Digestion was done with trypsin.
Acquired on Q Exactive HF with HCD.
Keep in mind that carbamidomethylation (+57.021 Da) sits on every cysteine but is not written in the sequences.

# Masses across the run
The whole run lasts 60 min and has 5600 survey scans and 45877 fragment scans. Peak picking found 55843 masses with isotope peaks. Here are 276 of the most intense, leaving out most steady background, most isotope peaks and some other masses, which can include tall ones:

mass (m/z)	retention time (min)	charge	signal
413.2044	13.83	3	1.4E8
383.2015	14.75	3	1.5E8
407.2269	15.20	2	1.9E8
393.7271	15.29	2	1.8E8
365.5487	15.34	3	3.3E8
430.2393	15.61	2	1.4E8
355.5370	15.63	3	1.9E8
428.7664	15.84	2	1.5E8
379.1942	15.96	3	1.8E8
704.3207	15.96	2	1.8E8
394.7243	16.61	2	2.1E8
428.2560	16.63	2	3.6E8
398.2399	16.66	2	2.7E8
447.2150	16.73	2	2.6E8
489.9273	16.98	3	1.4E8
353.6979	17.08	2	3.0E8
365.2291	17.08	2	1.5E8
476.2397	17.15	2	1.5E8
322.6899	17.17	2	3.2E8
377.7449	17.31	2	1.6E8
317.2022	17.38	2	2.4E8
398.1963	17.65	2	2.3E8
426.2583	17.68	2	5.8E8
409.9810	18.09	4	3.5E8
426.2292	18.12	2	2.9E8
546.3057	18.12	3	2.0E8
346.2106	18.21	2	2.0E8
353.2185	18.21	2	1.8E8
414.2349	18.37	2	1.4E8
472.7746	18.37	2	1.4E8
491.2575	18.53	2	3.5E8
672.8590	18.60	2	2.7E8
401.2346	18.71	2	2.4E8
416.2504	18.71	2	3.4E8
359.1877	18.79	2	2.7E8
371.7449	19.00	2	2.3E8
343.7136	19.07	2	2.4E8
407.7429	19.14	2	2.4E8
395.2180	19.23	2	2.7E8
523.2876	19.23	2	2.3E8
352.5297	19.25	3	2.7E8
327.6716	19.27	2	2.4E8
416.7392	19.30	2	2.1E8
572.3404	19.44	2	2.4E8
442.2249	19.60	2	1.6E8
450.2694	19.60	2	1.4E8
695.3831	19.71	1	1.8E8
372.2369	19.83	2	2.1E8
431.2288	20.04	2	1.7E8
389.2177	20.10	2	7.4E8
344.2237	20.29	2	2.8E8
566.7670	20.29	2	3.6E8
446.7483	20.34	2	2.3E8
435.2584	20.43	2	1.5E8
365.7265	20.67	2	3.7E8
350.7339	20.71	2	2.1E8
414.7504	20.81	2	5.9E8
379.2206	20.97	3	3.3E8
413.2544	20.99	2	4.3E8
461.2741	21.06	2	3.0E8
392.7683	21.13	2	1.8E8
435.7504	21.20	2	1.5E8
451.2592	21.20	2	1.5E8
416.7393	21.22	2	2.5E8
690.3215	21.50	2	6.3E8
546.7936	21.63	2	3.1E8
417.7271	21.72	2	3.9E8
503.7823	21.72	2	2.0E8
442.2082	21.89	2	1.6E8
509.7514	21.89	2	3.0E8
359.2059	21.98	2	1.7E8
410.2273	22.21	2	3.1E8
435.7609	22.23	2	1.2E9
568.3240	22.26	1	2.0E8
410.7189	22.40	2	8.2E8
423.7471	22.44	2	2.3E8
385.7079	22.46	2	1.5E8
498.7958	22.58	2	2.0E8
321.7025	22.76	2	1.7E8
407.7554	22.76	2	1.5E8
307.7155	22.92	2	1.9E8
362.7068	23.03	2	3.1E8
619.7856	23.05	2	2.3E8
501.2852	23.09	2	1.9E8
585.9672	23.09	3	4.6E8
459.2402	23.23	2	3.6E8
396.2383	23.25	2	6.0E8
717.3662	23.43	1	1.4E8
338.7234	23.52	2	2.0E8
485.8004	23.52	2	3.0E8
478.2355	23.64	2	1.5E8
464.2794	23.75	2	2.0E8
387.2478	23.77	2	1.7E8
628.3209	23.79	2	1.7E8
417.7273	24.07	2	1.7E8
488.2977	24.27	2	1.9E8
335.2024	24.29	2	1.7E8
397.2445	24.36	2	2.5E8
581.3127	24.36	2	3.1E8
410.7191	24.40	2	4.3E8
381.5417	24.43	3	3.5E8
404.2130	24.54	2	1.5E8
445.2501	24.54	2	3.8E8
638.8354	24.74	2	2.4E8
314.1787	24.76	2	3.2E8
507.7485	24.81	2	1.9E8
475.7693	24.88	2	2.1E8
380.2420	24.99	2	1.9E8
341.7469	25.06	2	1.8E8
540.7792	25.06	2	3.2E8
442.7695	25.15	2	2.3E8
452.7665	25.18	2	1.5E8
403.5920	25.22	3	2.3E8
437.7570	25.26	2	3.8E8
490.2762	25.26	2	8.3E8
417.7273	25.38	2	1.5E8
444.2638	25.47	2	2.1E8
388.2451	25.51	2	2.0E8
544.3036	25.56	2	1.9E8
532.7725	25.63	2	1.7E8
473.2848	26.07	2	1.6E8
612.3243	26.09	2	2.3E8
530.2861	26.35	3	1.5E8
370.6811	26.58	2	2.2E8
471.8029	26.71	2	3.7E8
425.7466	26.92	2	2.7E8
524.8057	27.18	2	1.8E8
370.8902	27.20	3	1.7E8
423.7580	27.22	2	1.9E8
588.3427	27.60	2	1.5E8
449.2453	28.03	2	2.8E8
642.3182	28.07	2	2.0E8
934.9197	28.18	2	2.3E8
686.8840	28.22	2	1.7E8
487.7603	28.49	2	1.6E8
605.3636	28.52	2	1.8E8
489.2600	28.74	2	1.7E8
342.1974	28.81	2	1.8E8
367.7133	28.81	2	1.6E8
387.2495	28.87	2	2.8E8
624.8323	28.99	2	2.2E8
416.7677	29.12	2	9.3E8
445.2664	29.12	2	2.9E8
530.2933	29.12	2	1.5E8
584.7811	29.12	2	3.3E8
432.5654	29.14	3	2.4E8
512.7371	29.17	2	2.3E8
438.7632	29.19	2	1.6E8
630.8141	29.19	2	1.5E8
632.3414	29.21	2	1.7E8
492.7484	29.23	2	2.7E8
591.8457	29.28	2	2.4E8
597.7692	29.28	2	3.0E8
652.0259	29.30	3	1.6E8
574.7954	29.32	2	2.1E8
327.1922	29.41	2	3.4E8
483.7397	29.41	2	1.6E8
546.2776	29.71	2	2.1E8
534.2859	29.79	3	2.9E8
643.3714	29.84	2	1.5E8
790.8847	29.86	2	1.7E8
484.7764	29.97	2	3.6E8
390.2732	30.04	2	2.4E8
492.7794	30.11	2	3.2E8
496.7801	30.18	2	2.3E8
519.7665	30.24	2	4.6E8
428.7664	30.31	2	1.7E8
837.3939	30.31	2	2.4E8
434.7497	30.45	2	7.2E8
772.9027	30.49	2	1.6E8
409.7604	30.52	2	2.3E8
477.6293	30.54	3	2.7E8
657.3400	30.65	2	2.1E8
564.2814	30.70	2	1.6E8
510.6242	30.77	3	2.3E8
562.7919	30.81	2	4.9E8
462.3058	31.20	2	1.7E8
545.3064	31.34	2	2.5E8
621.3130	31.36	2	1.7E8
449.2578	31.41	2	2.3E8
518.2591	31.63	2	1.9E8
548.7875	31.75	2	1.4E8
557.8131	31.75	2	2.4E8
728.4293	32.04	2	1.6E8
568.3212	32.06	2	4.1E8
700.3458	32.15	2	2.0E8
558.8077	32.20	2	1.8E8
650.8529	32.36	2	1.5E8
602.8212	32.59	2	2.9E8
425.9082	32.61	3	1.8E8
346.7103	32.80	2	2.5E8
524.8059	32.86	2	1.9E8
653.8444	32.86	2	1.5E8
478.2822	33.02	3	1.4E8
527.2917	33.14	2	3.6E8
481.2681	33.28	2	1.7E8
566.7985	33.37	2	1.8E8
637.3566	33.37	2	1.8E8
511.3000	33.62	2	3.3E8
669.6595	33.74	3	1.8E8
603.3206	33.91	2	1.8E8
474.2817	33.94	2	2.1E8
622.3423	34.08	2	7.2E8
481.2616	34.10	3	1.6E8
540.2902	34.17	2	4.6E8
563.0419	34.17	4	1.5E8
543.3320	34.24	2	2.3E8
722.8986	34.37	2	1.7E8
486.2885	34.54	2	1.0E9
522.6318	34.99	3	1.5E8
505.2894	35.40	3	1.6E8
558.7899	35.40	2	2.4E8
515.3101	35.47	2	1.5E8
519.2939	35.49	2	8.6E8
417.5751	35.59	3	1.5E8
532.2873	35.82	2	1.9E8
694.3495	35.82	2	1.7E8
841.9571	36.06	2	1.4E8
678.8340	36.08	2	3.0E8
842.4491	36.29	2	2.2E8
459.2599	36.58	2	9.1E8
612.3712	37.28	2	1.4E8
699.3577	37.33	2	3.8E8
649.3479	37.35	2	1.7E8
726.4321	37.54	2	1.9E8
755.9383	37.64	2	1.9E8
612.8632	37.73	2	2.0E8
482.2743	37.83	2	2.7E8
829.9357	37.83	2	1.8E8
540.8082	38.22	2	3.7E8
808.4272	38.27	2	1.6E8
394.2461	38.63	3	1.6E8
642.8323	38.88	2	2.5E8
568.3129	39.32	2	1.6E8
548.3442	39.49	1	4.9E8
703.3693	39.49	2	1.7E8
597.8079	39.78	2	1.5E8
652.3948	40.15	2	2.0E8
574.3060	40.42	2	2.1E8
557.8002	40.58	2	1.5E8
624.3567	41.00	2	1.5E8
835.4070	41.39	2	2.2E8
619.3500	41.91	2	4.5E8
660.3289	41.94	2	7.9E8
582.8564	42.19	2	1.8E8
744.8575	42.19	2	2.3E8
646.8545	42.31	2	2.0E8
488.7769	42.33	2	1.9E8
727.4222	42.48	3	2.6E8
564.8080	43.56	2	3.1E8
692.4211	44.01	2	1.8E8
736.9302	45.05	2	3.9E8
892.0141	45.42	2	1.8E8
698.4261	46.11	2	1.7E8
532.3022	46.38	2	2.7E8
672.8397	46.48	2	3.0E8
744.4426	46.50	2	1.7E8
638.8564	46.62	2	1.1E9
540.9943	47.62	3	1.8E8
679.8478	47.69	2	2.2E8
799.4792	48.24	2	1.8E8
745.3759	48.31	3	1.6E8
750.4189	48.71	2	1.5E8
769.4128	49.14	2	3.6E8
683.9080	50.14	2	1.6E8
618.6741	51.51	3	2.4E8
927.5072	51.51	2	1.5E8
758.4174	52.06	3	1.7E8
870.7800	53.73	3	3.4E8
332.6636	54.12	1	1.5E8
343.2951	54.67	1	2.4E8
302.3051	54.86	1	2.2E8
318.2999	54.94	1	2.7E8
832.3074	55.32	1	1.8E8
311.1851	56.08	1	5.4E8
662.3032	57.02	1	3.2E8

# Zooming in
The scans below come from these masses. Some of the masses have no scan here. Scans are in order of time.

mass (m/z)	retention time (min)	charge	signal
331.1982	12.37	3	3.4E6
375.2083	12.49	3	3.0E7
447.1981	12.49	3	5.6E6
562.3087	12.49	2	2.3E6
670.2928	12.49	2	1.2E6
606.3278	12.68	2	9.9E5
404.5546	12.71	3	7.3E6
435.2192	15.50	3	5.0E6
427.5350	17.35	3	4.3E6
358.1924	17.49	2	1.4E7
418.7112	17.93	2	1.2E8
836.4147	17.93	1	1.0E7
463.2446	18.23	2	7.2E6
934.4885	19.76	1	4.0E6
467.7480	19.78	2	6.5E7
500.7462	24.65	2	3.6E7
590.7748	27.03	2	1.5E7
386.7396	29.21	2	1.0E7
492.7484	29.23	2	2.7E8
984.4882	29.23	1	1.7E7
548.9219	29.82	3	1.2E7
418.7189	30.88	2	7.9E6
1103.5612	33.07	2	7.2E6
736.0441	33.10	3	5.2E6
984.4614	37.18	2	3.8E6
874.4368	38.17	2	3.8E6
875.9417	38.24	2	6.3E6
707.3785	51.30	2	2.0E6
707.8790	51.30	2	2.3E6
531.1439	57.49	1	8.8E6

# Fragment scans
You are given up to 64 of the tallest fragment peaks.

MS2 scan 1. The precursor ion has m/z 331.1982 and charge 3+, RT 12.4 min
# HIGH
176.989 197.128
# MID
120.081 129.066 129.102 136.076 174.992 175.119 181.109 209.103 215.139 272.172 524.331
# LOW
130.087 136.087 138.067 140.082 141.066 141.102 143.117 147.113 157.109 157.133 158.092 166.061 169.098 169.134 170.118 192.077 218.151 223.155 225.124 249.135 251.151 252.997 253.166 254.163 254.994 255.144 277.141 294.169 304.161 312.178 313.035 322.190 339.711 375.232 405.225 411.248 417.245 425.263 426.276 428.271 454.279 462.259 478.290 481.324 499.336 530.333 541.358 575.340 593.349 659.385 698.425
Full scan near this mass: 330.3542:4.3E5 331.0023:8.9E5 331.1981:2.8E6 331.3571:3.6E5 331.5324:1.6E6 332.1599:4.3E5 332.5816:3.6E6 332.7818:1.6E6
Call: EIAHLRPR, 99%
Annotated peaks:
ion	m/z
y(1)-H2O	157.109
y(1)-NH3	158.092
y(1)	175.119
a(2)	215.139
b(2)-H2O	225.124
y(2)-H2O	254.163
y(2)-NH3	255.144
y(2)	272.172
IAH internal	322.190
y(5)^2	339.711
y(6)^2	375.232
y(3)-NH3	411.248
y(3)	428.271
AHLR internal	478.290
y(4)-NH3	524.331
y(4)	541.358

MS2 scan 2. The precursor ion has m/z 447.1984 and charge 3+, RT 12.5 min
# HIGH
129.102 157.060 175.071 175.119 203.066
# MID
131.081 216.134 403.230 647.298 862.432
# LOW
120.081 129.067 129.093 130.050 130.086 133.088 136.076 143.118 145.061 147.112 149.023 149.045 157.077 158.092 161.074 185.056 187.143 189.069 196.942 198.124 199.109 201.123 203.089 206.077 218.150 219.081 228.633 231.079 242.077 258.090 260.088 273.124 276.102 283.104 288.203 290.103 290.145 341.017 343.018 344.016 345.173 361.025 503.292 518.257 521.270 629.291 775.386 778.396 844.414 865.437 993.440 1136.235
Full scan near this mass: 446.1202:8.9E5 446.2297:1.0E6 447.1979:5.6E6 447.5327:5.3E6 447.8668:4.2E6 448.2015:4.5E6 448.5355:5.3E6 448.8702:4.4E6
Call: SDSGMSKEDIDR, 99%
Annotated peaks:
ion	m/z
y(1)-NH3	158.092
a(2)	175.071
y(1)	175.119
b(2)-H2O	185.056
b(2)	203.066
DSG-H2O internal	242.077
SGM-H2O internal	258.090
DSG internal	260.088
SGM internal	276.102
y(2)	290.145
y(3)	403.230
y(4)	518.257
y(5)-H2O	629.291
y(5)	647.298
y(7)-H2O	844.414
y(7)	862.432

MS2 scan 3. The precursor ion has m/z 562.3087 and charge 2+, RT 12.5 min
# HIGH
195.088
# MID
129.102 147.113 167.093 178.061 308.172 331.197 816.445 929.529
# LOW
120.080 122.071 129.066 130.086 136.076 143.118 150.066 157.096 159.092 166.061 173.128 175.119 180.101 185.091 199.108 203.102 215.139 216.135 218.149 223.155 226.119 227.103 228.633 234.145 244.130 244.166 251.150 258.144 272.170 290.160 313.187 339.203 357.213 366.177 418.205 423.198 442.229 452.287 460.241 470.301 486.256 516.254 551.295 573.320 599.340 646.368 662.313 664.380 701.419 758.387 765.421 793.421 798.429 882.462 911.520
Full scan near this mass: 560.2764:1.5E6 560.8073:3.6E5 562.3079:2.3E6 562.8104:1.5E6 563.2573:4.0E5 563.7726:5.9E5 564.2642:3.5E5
Call: GHLDKLEPSK, 99%
Annotated peaks:
ion	m/z
y(1)-H2O	129.102
y(1)-NH3	130.086
y(1)	147.113
PS-CO internal	157.096
a(2)	167.093
PS internal	185.091
b(2)	195.088
EP-CO internal	199.108
y(2)-H2O	216.135
HL-CO internal	223.155
EP internal	227.103
y(2)	234.145
DK internal	244.130
HL internal	251.150
b(3)-H2O	290.160
b(3)	308.172
y(3)-H2O	313.187
y(3)	331.197
LDK internal	357.213
HLD internal	366.177
b(4)	423.198
y(4)-H2O	442.229
y(4)	460.241
DKLE internal	486.256
b(5)	551.295
y(5)	573.320
b(6)-H2O	646.368
b(6)	664.380
y(6)	701.419
a(7)	765.421
b(7)	793.421
y(7)-H2O	798.429
y(7)	816.445
y(8)-H2O	911.520
y(8)	929.529

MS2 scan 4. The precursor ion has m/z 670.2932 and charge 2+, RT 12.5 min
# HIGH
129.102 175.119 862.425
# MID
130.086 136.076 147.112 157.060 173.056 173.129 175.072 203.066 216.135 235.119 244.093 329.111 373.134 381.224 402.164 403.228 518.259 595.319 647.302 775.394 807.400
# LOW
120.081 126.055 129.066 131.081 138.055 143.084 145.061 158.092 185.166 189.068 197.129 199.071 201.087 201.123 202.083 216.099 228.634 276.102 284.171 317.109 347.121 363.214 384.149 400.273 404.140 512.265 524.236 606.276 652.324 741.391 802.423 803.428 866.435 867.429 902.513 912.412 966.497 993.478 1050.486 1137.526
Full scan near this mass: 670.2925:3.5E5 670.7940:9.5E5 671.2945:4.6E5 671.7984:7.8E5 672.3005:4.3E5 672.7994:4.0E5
The same neutral mass as scan 2, at another charge and at about the same time. The peaks in common include that scan's b(2), y(1), y(3), y(4), y(5) and y(7).
Call: SDSGMSKEDIDR, 99%
Annotated peaks:
ion	m/z
y(1)-NH3	158.092
a(2)	175.072
y(1)	175.119
b(2)	203.066
SGM internal	276.102
b(4)-H2O	329.111
b(4)	347.121
y(3)	403.228
y(4)	518.259
y(5)	647.302
y(6)	775.394
y(7)	862.425
y(8)	993.478
y(9)	1050.486
y(10)	1137.526

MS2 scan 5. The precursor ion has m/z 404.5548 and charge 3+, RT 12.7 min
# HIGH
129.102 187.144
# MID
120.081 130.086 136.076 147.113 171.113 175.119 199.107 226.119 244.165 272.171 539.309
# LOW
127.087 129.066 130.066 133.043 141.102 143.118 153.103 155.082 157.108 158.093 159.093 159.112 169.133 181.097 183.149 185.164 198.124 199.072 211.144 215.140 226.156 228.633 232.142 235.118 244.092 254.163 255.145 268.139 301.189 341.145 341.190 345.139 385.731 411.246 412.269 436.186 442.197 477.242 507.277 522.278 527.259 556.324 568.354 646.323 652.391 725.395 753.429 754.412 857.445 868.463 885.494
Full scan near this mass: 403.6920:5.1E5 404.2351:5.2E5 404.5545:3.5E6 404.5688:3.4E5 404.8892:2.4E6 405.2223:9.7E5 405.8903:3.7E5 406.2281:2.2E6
Call: TPQDTIQRPR, 99%
Annotated peaks:
ion	m/z
y(1)-H2O	157.108
y(1)-NH3	158.093
a(2)	171.113
y(1)	175.119
b(2)-H2O	181.097
b(2)	199.107
y(2)-H2O	254.163
y(2)-NH3	255.145
y(2)	272.171
PQD internal	341.145
QDT internal	345.139
y(6)^2	385.731
y(3)-NH3	411.246
b(4)	442.197
y(8)^2	507.277
y(4)-NH3	539.309
y(4)	556.324
y(5)-NH3	652.391
y(6)-NH3	753.429
y(7)-NH3	868.463
y(7)	885.494

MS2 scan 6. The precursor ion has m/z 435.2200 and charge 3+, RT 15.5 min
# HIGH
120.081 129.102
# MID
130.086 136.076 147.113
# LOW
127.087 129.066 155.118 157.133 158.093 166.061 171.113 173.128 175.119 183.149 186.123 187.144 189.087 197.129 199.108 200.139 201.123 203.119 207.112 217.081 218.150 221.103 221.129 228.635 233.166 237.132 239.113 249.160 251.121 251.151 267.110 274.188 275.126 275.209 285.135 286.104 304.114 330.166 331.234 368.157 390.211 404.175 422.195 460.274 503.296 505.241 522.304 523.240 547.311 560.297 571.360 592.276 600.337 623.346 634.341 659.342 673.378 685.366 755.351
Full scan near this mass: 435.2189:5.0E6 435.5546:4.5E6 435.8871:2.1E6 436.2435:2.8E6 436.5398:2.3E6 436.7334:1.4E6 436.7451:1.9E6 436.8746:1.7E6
Call: FHHTFSSEIAK, 99%
Annotated peaks:
ion	m/z
F immonium	120.081
y(1)-H2O	129.102
y(1)-NH3	130.086
y(1)	147.113
SE-CO internal	189.087
y(2)-H2O	200.139
y(2)-NH3	201.123
SE internal	217.081
y(2)	218.150
HT-H2O internal	221.103
HT internal	239.113
HH internal	275.126
b(2)	285.135
SSE-H2O internal	286.104
SSE internal	304.114
SEI internal	330.166
y(3)	331.234
b(3)	422.195
y(4)	460.274
b(4)	523.240
y(5)	547.311
y(6)	634.341

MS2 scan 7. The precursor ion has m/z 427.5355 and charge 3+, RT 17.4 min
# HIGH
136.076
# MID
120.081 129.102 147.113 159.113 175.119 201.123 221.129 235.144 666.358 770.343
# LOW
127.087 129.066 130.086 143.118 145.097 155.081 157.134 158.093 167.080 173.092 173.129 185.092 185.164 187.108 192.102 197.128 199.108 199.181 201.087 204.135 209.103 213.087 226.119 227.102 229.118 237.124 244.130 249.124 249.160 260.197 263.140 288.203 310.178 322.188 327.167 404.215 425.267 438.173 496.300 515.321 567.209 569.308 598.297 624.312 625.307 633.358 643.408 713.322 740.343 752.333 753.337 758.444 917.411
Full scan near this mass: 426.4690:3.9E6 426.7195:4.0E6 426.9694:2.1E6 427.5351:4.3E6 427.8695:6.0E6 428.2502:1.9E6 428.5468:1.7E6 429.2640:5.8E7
Call: VYTFGN[Deamidated]GHAEGK, 99%
Annotated peaks:
ion	m/z
F immonium	120.081
y(1)-H2O	129.102
y(1)-NH3	130.086
Y immonium	136.076
y(1)	147.113
y(2)-NH3	187.108
y(2)	204.135
a(2)	235.144
b(2)	263.140
y(4)	404.215
y(6)	598.297
y(7)	713.322
y(8)-H2O	752.333
y(8)	770.343
y(9)	917.411

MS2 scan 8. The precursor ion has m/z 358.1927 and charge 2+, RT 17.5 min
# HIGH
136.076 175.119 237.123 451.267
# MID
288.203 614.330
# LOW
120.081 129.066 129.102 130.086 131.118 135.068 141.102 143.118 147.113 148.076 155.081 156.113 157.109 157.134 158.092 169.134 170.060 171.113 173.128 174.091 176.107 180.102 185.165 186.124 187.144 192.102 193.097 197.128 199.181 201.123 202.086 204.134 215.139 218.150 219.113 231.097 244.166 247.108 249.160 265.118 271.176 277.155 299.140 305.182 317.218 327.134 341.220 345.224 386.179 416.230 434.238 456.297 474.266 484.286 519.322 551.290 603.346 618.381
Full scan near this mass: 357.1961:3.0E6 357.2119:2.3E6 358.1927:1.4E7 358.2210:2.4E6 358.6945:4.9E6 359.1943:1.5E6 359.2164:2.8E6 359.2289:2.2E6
Call: none found

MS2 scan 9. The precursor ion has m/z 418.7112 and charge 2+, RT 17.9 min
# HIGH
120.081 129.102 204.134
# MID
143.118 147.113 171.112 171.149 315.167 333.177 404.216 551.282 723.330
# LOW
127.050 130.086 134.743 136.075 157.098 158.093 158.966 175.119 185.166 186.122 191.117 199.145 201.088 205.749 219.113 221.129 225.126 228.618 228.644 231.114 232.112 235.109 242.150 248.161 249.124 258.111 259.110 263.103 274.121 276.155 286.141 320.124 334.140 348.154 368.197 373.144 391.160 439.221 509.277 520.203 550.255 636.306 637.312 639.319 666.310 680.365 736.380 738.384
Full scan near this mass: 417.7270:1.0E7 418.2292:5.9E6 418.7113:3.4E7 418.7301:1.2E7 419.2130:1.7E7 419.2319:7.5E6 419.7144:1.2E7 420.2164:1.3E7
Call: LGDFAEGK, 99%
Annotated peaks:
ion	m/z
F immonium	120.081
y(1)-H2O	129.102
y(1)-NH3	130.086
a(2)	143.118
y(1)	147.113
b(2)	171.112
y(2)-H2O	186.122
FA-CO internal	191.117
AE internal	201.088
y(2)	204.134
FA internal	219.113
DF-CO internal	235.109
DF internal	263.103
b(3)	286.141
y(3)-H2O	315.167
GDF internal	320.124
y(3)	333.177
DFA internal	334.140
FAE internal	348.154
GDFA internal	391.160
y(4)	404.216
y(5)	551.282
y(6)	666.310
y(7)	723.330

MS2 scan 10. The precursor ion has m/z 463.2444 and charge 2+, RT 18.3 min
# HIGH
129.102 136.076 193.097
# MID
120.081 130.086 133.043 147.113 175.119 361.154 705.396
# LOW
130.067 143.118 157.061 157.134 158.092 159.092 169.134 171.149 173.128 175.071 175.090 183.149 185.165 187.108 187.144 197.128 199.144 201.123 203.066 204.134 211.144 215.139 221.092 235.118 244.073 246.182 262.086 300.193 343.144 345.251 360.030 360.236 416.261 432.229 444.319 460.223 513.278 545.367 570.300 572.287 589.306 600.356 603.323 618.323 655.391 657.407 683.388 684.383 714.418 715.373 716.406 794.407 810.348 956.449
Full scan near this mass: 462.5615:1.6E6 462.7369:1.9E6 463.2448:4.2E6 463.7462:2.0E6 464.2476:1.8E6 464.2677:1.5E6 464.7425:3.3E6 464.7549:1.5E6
Call: GYCTVVVK, 95%
Annotated peaks:
ion	m/z
y(1)-H2O	129.102
y(1)-NH3	130.086
C(cam) immonium	133.043
Y immonium	136.076
y(1)	147.113
VV-CO internal	171.149
TV-CO internal	173.128
a(2)	193.097
VV internal	199.144
TV internal	201.123
b(2)	221.092
y(2)	246.182
CT internal	262.086
TVV internal	300.193
CTV-H2O internal	343.144
y(3)	345.251
CTV internal	361.154
y(4)	444.319
CTVV internal	460.223
y(5)	545.367
y(6)	705.396

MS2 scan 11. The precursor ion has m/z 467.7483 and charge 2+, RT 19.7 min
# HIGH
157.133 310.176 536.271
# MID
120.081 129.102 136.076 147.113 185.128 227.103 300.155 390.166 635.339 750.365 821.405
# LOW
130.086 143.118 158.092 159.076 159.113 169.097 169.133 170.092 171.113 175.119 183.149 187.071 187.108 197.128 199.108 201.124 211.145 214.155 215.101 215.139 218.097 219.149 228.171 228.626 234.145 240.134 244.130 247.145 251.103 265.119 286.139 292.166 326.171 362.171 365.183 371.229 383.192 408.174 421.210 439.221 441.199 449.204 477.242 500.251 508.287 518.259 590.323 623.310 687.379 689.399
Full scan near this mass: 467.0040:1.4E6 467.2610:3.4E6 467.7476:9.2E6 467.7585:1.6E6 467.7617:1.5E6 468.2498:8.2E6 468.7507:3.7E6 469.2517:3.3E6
Call: LADVPEYK, 99%
Annotated peaks:
ion	m/z
y(1)-H2O	129.102
y(1)-NH3	130.086
Y immonium	136.076
y(1)	147.113
a(2)	157.133
AD-CO internal	159.076
VP-CO internal	169.133
b(2)	185.128
AD internal	187.071
DV-CO internal	187.108
VP internal	197.128
PE-CO internal	199.108
DV internal	215.101
PE internal	227.103
ADV internal	286.139
y(2)-H2O	292.166
b(3)	300.155
y(2)	310.176
VPE internal	326.171
ADVP internal	383.192
PEY internal	390.166
y(3)-H2O	421.210
y(3)	439.221
DVPE internal	441.199
y(4)-H2O	518.259
y(4)	536.271
y(5)	635.339
y(6)	750.365
y(7)	821.405

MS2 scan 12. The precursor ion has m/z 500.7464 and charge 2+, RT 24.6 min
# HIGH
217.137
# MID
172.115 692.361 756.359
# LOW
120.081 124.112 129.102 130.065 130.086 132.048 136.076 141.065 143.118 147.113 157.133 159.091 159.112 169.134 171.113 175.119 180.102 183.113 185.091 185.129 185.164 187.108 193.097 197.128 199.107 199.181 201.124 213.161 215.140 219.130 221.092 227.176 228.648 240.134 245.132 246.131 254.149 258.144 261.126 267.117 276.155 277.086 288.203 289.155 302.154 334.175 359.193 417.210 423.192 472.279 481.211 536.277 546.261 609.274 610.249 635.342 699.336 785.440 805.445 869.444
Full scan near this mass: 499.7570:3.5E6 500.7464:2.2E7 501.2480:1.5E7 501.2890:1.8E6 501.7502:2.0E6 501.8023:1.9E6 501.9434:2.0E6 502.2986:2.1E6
Call: MLGYLM[Oxidation]EK, 99%
Annotated peaks:
ion	m/z
y(1)-H2O	129.102
y(1)-NH3	130.086
Y immonium	136.076
LG-CO internal	143.118
y(1)	147.113
LG internal	171.113
GY-CO internal	193.097
a(2)	217.137
GY internal	221.092
b(2)	245.132
y(2)-H2O	258.144
LM[Oxidation] internal	261.126
y(2)	276.155
M[Oxidation]E internal	277.086
b(3)	302.154
LGY internal	334.175
y(3)-CH4SO	359.193
y(3)	423.192
y(4)-CH4SO	472.279
GYLM[Oxidation] internal	481.211
y(4)	536.277
y(5)-CH4SO	635.342
y(6)-CH4SO	692.361
y(5)	699.336
y(6)	756.359
y(7)-CH4SO	805.445
y(7)	869.444

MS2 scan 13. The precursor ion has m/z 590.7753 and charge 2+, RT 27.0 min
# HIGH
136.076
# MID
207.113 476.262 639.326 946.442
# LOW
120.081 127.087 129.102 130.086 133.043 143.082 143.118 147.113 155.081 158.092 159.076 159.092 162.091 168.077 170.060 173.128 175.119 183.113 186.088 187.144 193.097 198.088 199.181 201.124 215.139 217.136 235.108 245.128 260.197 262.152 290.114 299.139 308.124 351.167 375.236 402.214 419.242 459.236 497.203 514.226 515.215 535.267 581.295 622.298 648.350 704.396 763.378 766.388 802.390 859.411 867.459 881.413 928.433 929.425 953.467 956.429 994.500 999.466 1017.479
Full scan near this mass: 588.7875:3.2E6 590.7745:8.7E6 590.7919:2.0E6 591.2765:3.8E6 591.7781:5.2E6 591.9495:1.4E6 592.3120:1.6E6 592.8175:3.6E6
Call: YASGYYGPFR, 99%
Annotated peaks:
ion	m/z
F immonium	120.081
GP-CO internal	127.087
Y immonium	136.076
GP internal	155.081
y(1)-NH3	158.092
AS internal	159.076
y(1)	175.119
a(2)	207.113
PF-CO internal	217.136
b(2)	235.108
PF internal	245.128
SGY-H2O internal	290.114
SGY internal	308.124
y(3)-NH3	402.214
y(3)	419.242
y(4)-NH3	459.236
y(4)	476.262
y(5)-NH3	622.298
y(5)	639.326
y(6)	802.390
y(7)	859.411
y(8)-H2O	928.433
y(8)	946.442
y(9)-H2O	999.466
y(9)	1017.479

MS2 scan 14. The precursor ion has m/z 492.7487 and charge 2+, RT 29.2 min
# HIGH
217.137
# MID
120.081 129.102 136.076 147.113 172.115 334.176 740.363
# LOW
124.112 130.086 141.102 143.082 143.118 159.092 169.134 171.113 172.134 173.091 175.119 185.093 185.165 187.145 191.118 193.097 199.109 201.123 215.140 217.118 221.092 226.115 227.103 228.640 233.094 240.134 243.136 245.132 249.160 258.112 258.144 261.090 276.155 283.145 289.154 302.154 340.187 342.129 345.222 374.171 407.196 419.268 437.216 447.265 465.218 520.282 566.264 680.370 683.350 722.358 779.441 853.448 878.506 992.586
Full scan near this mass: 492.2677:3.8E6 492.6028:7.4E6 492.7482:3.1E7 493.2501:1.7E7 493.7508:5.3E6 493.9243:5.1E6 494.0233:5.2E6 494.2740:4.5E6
Compared with scan 12, this peptide measures about 16.00 Da lighter. The peaks in common include scan 12's b(2), b(3), y(1) and y(2). Shifted by that mass: that scan's y(3) to 407.196, y(4) to 520.282, y(5) to 683.350, y(6) to 740.363, y(7) to 853.448.
Call: MLGYLMEK, 99%
Annotated peaks:
ion	m/z
y(1)-H2O	129.102
y(1)-NH3	130.086
Y immonium	136.076
LG-CO internal	143.118
y(1)	147.113
LG internal	171.113
GY-CO internal	193.097
a(2)	217.137
GY internal	221.092
ME-CO internal	233.094
b(2)	245.132
y(2)-H2O	258.144
ME internal	261.090
y(2)	276.155
b(3)	302.154
LGY internal	334.176
LME internal	374.171
y(3)	407.196
b(4)	465.218
y(4)	520.282
y(5)	683.350
y(6)-H2O	722.358
y(6)	740.363
y(7)	853.448

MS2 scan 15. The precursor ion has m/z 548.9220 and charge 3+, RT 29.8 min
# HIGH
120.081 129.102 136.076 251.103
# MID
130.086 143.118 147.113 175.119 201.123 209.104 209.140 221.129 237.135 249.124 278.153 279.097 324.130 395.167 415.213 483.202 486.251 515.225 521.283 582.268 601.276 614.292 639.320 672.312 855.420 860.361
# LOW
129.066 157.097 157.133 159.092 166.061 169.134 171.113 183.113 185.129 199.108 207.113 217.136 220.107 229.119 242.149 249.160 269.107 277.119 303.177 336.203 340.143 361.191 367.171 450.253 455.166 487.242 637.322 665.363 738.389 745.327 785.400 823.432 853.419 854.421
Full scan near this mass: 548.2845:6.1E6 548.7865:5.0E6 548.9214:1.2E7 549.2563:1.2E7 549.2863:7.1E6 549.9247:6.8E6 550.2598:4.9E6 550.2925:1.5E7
Call: DYVHVMDLADAHMK, 99%
Annotated peaks:
ion	m/z
y(1)-H2O	129.102
y(1)-NH3	130.086
Y immonium	136.076
y(1)	147.113
a(2)	251.103
y(2)	278.153
b(2)	279.097
DAH internal	324.130
VHV internal	336.203
AHM internal	340.143
ADAH internal	395.167
y(3)	415.213
HVMD internal	483.202
y(4)	486.251
b(4)	515.225
y(5)	601.276
b(5)	614.292
y(6)	672.312
b(6)	745.327
y(7)	785.400
b(7)	860.361

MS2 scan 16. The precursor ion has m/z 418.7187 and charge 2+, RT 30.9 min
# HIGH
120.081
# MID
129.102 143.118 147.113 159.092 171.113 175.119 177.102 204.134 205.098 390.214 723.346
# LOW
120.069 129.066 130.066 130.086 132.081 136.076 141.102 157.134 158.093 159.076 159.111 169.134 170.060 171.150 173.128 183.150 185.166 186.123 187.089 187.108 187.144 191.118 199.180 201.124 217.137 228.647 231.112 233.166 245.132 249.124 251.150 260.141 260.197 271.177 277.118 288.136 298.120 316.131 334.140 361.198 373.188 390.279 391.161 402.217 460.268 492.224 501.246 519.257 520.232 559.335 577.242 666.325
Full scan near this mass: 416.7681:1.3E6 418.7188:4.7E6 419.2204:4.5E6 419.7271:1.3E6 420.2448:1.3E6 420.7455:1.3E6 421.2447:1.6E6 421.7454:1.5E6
Call: LGFEWGK, 99%
Annotated peaks:
ion	m/z
F immonium	120.081
y(1)-H2O	129.102
y(1)-NH3	130.086
a(2)	143.118
y(1)	147.113
W immonium	159.092
b(2)	171.113
GF-CO internal	177.102
y(2)-H2O	186.123
y(2)-NH3	187.108
y(2)	204.134
GF internal	205.098
FE-CO internal	249.124
FE internal	277.118
EW-CO internal	288.136
EW-H2O internal	298.120
EW internal	316.131
GFE internal	334.140
y(3)-NH3	373.188
y(3)	390.214
y(4)-H2O	501.246
y(4)	519.257
y(5)	666.325
y(6)	723.346

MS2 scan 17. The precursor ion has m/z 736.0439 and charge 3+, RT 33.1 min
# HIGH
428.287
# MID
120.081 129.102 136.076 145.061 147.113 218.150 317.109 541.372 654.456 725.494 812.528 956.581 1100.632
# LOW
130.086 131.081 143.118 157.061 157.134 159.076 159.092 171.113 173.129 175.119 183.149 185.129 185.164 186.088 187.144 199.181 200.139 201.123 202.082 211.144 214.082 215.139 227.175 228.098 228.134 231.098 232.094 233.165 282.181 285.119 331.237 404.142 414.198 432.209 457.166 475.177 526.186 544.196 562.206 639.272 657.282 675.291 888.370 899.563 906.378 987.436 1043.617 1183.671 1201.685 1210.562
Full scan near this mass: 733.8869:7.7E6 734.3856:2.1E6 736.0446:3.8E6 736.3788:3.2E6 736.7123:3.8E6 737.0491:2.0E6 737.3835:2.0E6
Call: SGGDSASISGSVTGSGSSALLPLAK, 99%
Annotated peaks:
ion	m/z
y(1)-H2O	129.102
y(1)-NH3	130.086
SA-CO internal	131.081
b(2)	145.061
y(1)	147.113
AL-CO internal	157.134
SA internal	159.076
LP-CO internal	183.149
AL internal	185.129
LL-CO internal	199.181
y(2)-H2O	200.139
y(2)-NH3	201.123
b(3)	202.082
LP internal	211.144
SGS-H2O internal	214.082
y(2)	218.150
LL internal	227.175
SGS internal	232.094
PLA internal	282.181
b(4)	317.109
y(3)	331.237
b(5)	404.142
y(4)	428.287
b(6)-H2O	457.166
b(6)	475.177
y(5)	541.372
b(7)-H2O	544.196
b(7)	562.206
y(6)	654.456
b(8)-H2O	657.282
b(8)	675.291
y(7)	725.494
y(8)	812.528
b(11)-H2O	888.370
y(9)	899.563
b(11)	906.378
y(10)	956.581
b(12)-H2O	987.436
y(11)	1043.617
y(12)	1100.632
y(13)-H2O	1183.671
y(13)	1201.685

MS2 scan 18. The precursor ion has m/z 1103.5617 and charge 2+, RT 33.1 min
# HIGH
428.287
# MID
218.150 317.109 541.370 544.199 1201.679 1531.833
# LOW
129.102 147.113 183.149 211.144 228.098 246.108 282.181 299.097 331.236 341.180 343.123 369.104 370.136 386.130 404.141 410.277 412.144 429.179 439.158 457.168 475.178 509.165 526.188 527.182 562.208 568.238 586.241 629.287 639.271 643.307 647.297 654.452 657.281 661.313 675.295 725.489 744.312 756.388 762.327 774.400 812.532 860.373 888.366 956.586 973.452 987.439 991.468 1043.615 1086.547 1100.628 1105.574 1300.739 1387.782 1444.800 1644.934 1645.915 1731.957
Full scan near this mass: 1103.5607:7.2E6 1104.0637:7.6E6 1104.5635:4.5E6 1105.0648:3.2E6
Same neutral mass as scan 17, in a different charge state and at about the same time. Recurring here: scan 17's y(5), y(6), y(7), y(8), y(10), y(11), y(12) and y(13).
Call: SGGDSASISGSVTGSGSSALLPLAK, 99%
Annotated peaks:
ion	m/z
y(1)-H2O	129.102
y(1)	147.113
LP-CO internal	183.149
LP internal	211.144
y(2)	218.150
SAS-H2O internal	228.098
SAS internal	246.108
PLA internal	282.181
b(4)-H2O	299.097
b(4)	317.109
y(3)	331.236
b(5)-H2O	386.130
b(5)	404.141
y(4)-H2O	410.277
y(4)	428.287
b(6)-H2O	457.168
b(6)	475.178
y(5)	541.370
b(7)-H2O	544.199
b(7)	562.208
a(8)	647.297
y(6)	654.452
b(8)-H2O	657.281
b(8)	675.295
y(7)	725.489
b(9)-H2O	744.312
b(9)	762.327
y(8)	812.532
b(11)-H2O	888.366
y(10)	956.586
b(12)-H2O	987.439
y(11)	1043.615
y(12)	1100.628
y(13)	1201.679
y(14)	1300.739
y(15)	1387.782
y(16)	1444.800
y(17)	1531.833
y(18)	1644.934
y(19)	1731.957

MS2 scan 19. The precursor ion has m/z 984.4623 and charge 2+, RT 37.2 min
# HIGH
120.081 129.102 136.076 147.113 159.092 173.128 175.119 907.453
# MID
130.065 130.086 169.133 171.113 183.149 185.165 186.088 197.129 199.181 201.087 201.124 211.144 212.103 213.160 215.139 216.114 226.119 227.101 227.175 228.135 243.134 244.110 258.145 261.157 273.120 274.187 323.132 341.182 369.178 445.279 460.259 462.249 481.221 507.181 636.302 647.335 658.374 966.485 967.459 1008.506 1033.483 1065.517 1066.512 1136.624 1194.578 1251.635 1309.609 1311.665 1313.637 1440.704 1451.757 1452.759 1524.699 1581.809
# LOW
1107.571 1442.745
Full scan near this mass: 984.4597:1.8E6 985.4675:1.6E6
Call: SIGWNTDWTPYSDNAIK, 99%
Annotated peaks:
ion	m/z
y(1)-H2O	129.102
y(1)-NH3	130.086
Y immonium	136.076
y(1)	147.113
W immonium	159.092
a(2)	173.128
b(2)	201.124
b(3)	258.145
y(4)	445.279
y(6)	647.335
y(8)	907.453
y(9)	1008.506
y(10)	1194.578
y(11)	1309.609
y(13)	1524.699

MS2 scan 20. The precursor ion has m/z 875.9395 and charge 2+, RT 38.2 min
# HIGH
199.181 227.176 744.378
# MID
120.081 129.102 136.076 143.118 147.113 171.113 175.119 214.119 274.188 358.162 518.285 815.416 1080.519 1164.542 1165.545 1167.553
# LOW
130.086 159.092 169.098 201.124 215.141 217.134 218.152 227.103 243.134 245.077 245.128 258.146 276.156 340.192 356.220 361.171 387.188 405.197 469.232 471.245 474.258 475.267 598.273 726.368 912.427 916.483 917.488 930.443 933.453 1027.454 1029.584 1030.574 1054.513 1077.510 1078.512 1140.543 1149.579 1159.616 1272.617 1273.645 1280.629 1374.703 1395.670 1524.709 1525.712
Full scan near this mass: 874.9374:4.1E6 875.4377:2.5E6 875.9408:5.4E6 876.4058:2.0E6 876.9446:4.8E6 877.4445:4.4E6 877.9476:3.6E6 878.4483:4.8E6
Call: LLEDLSFDAPELEEK at M+3, 99%
Annotated peaks:
ion	m/z
F immonium	120.081
y(1)-H2O	129.102
y(1)-NH3	130.086
y(1)	147.113
AP internal	169.098
a(2)	199.181
LS internal	201.124
LE-CO internal	215.141
PE internal	227.103
b(2)	227.176
LE internal	243.134
ED internal	245.077
y(2)-H2O	258.146
y(2)	276.156
b(3)	356.220
LED internal	358.162
y(3)-H2O	387.188
y(3)	405.197
PELE internal	469.232
b(4)	471.245
y(4)	518.285
PELEE internal	598.273
y(6)-H2O	726.368
y(6)	744.378
y(7)	815.416
y(8)-H2O	912.427
y(8)	930.443
b(8)	933.453
y(9)	1077.510
y(9) 13C	1078.512
y(10)	1164.542
y(10) 13C	1165.545

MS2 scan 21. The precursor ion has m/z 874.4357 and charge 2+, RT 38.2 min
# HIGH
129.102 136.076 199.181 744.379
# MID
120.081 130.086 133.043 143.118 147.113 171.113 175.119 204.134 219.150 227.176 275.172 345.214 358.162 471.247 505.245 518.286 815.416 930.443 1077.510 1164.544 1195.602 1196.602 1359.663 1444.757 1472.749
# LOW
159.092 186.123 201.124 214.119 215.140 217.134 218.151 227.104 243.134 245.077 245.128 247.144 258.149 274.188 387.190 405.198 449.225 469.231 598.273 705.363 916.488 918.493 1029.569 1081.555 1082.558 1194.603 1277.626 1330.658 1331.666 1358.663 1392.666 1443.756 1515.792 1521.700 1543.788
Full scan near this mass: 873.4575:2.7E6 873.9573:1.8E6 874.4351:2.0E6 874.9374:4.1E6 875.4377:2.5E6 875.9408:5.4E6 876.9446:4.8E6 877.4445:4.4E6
Call: LLEDLSFDAPELEEK, 99%
Annotated peaks:
ion	m/z
F immonium	120.081
y(1)-H2O	129.102
y(1)-NH3	130.086
y(1)	147.113
a(2)	199.181
b(2)	227.176
y(2)-H2O	258.149
LED internal	358.162
y(3)-H2O	387.190
y(3)	405.198
PELE internal	469.231
b(4)	471.247
y(4)	518.286
PELEE internal	598.273
y(6)	744.379
y(7)	815.416
y(8)	930.443
y(9)	1077.510
y(10)	1164.544
y(11)	1277.626
y(12)	1392.666
y(13)	1521.700

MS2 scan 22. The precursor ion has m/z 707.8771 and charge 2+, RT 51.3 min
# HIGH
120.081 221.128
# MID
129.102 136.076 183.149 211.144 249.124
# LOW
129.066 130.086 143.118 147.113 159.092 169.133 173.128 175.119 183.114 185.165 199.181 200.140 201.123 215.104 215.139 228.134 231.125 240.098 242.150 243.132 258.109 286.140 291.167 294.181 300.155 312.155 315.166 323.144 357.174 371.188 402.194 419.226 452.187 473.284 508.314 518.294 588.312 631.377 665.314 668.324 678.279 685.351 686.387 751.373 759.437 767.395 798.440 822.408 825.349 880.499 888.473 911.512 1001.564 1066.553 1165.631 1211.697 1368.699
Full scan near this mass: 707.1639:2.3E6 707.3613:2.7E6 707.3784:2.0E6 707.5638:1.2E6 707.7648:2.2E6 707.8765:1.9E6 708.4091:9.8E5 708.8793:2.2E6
Call: TFVDAIMQTIFK at M+1, 99%
Annotated peaks:
ion	m/z
F immonium	120.081
y(1)-H2O	129.102
y(1)-NH3	130.086
y(1)	147.113
a(2)	221.128
b(2)	249.124
VDA internal	286.140
y(2)	294.181
DAI internal	300.155
y(4)	508.314
y(7)	880.499
y(9)	1066.553
y(10)	1165.631

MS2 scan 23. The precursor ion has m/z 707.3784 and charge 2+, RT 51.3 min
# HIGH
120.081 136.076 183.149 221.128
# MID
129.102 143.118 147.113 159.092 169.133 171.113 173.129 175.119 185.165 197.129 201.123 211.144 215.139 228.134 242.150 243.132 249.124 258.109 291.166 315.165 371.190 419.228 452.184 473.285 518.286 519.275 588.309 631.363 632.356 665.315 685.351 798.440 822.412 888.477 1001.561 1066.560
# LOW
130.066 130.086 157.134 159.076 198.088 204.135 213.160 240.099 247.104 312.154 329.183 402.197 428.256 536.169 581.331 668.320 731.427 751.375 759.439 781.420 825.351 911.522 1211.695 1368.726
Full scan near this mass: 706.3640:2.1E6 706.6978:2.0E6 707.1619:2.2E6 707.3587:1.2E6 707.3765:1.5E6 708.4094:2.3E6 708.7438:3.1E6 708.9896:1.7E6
Call: TFVDAIMQTIFK, 25%; else GIASYFNKLQSGK at M+1, 25%
Annotated peaks (best match):
ion	m/z
F immonium	120.081
y(1)-H2O	129.102
y(1)-NH3	130.086
y(1)	147.113
a(2)	221.128
b(2)	249.124
y(9)	1066.560

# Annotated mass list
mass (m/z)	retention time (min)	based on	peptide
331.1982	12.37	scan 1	EIAHLRPR
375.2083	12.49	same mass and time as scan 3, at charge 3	GHLDKLEPSK
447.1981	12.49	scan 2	SDSGMSKEDIDR
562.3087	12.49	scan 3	GHLDKLEPSK
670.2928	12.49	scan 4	SDSGMSKEDIDR
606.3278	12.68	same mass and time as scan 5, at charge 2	TPQDTIQRPR
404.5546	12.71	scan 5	TPQDTIQRPR
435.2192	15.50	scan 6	FHHTFSSEIAK
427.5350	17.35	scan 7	VYTFGN[Deamidated]GHAEGK
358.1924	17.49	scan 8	unknown
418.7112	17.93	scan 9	LGDFAEGK
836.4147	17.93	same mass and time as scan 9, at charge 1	LGDFAEGK
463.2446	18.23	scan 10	GYCTVVVK
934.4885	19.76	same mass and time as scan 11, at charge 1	LADVPEYK
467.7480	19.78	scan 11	LADVPEYK
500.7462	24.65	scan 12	MLGYLM[Oxidation]EK
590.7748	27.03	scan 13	YASGYYGPFR
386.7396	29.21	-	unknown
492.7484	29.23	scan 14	MLGYLMEK
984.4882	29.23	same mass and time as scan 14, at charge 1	MLGYLMEK
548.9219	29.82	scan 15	DYVHVMDLADAHMK
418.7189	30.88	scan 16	LGFEWGK
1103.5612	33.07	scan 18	SGGDSASISGSVTGSGSSALLPLAK
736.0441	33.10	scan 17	SGGDSASISGSVTGSGSSALLPLAK
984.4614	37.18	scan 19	SIGWNTDWTPYSDNAIK
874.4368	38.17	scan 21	LLEDLSFDAPELEEK
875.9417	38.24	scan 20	LLEDLSFDAPELEEK at M+3
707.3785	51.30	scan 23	TFVDAIMQTIFK (only a guess)
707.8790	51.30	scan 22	TFVDAIMQTIFK at M+1
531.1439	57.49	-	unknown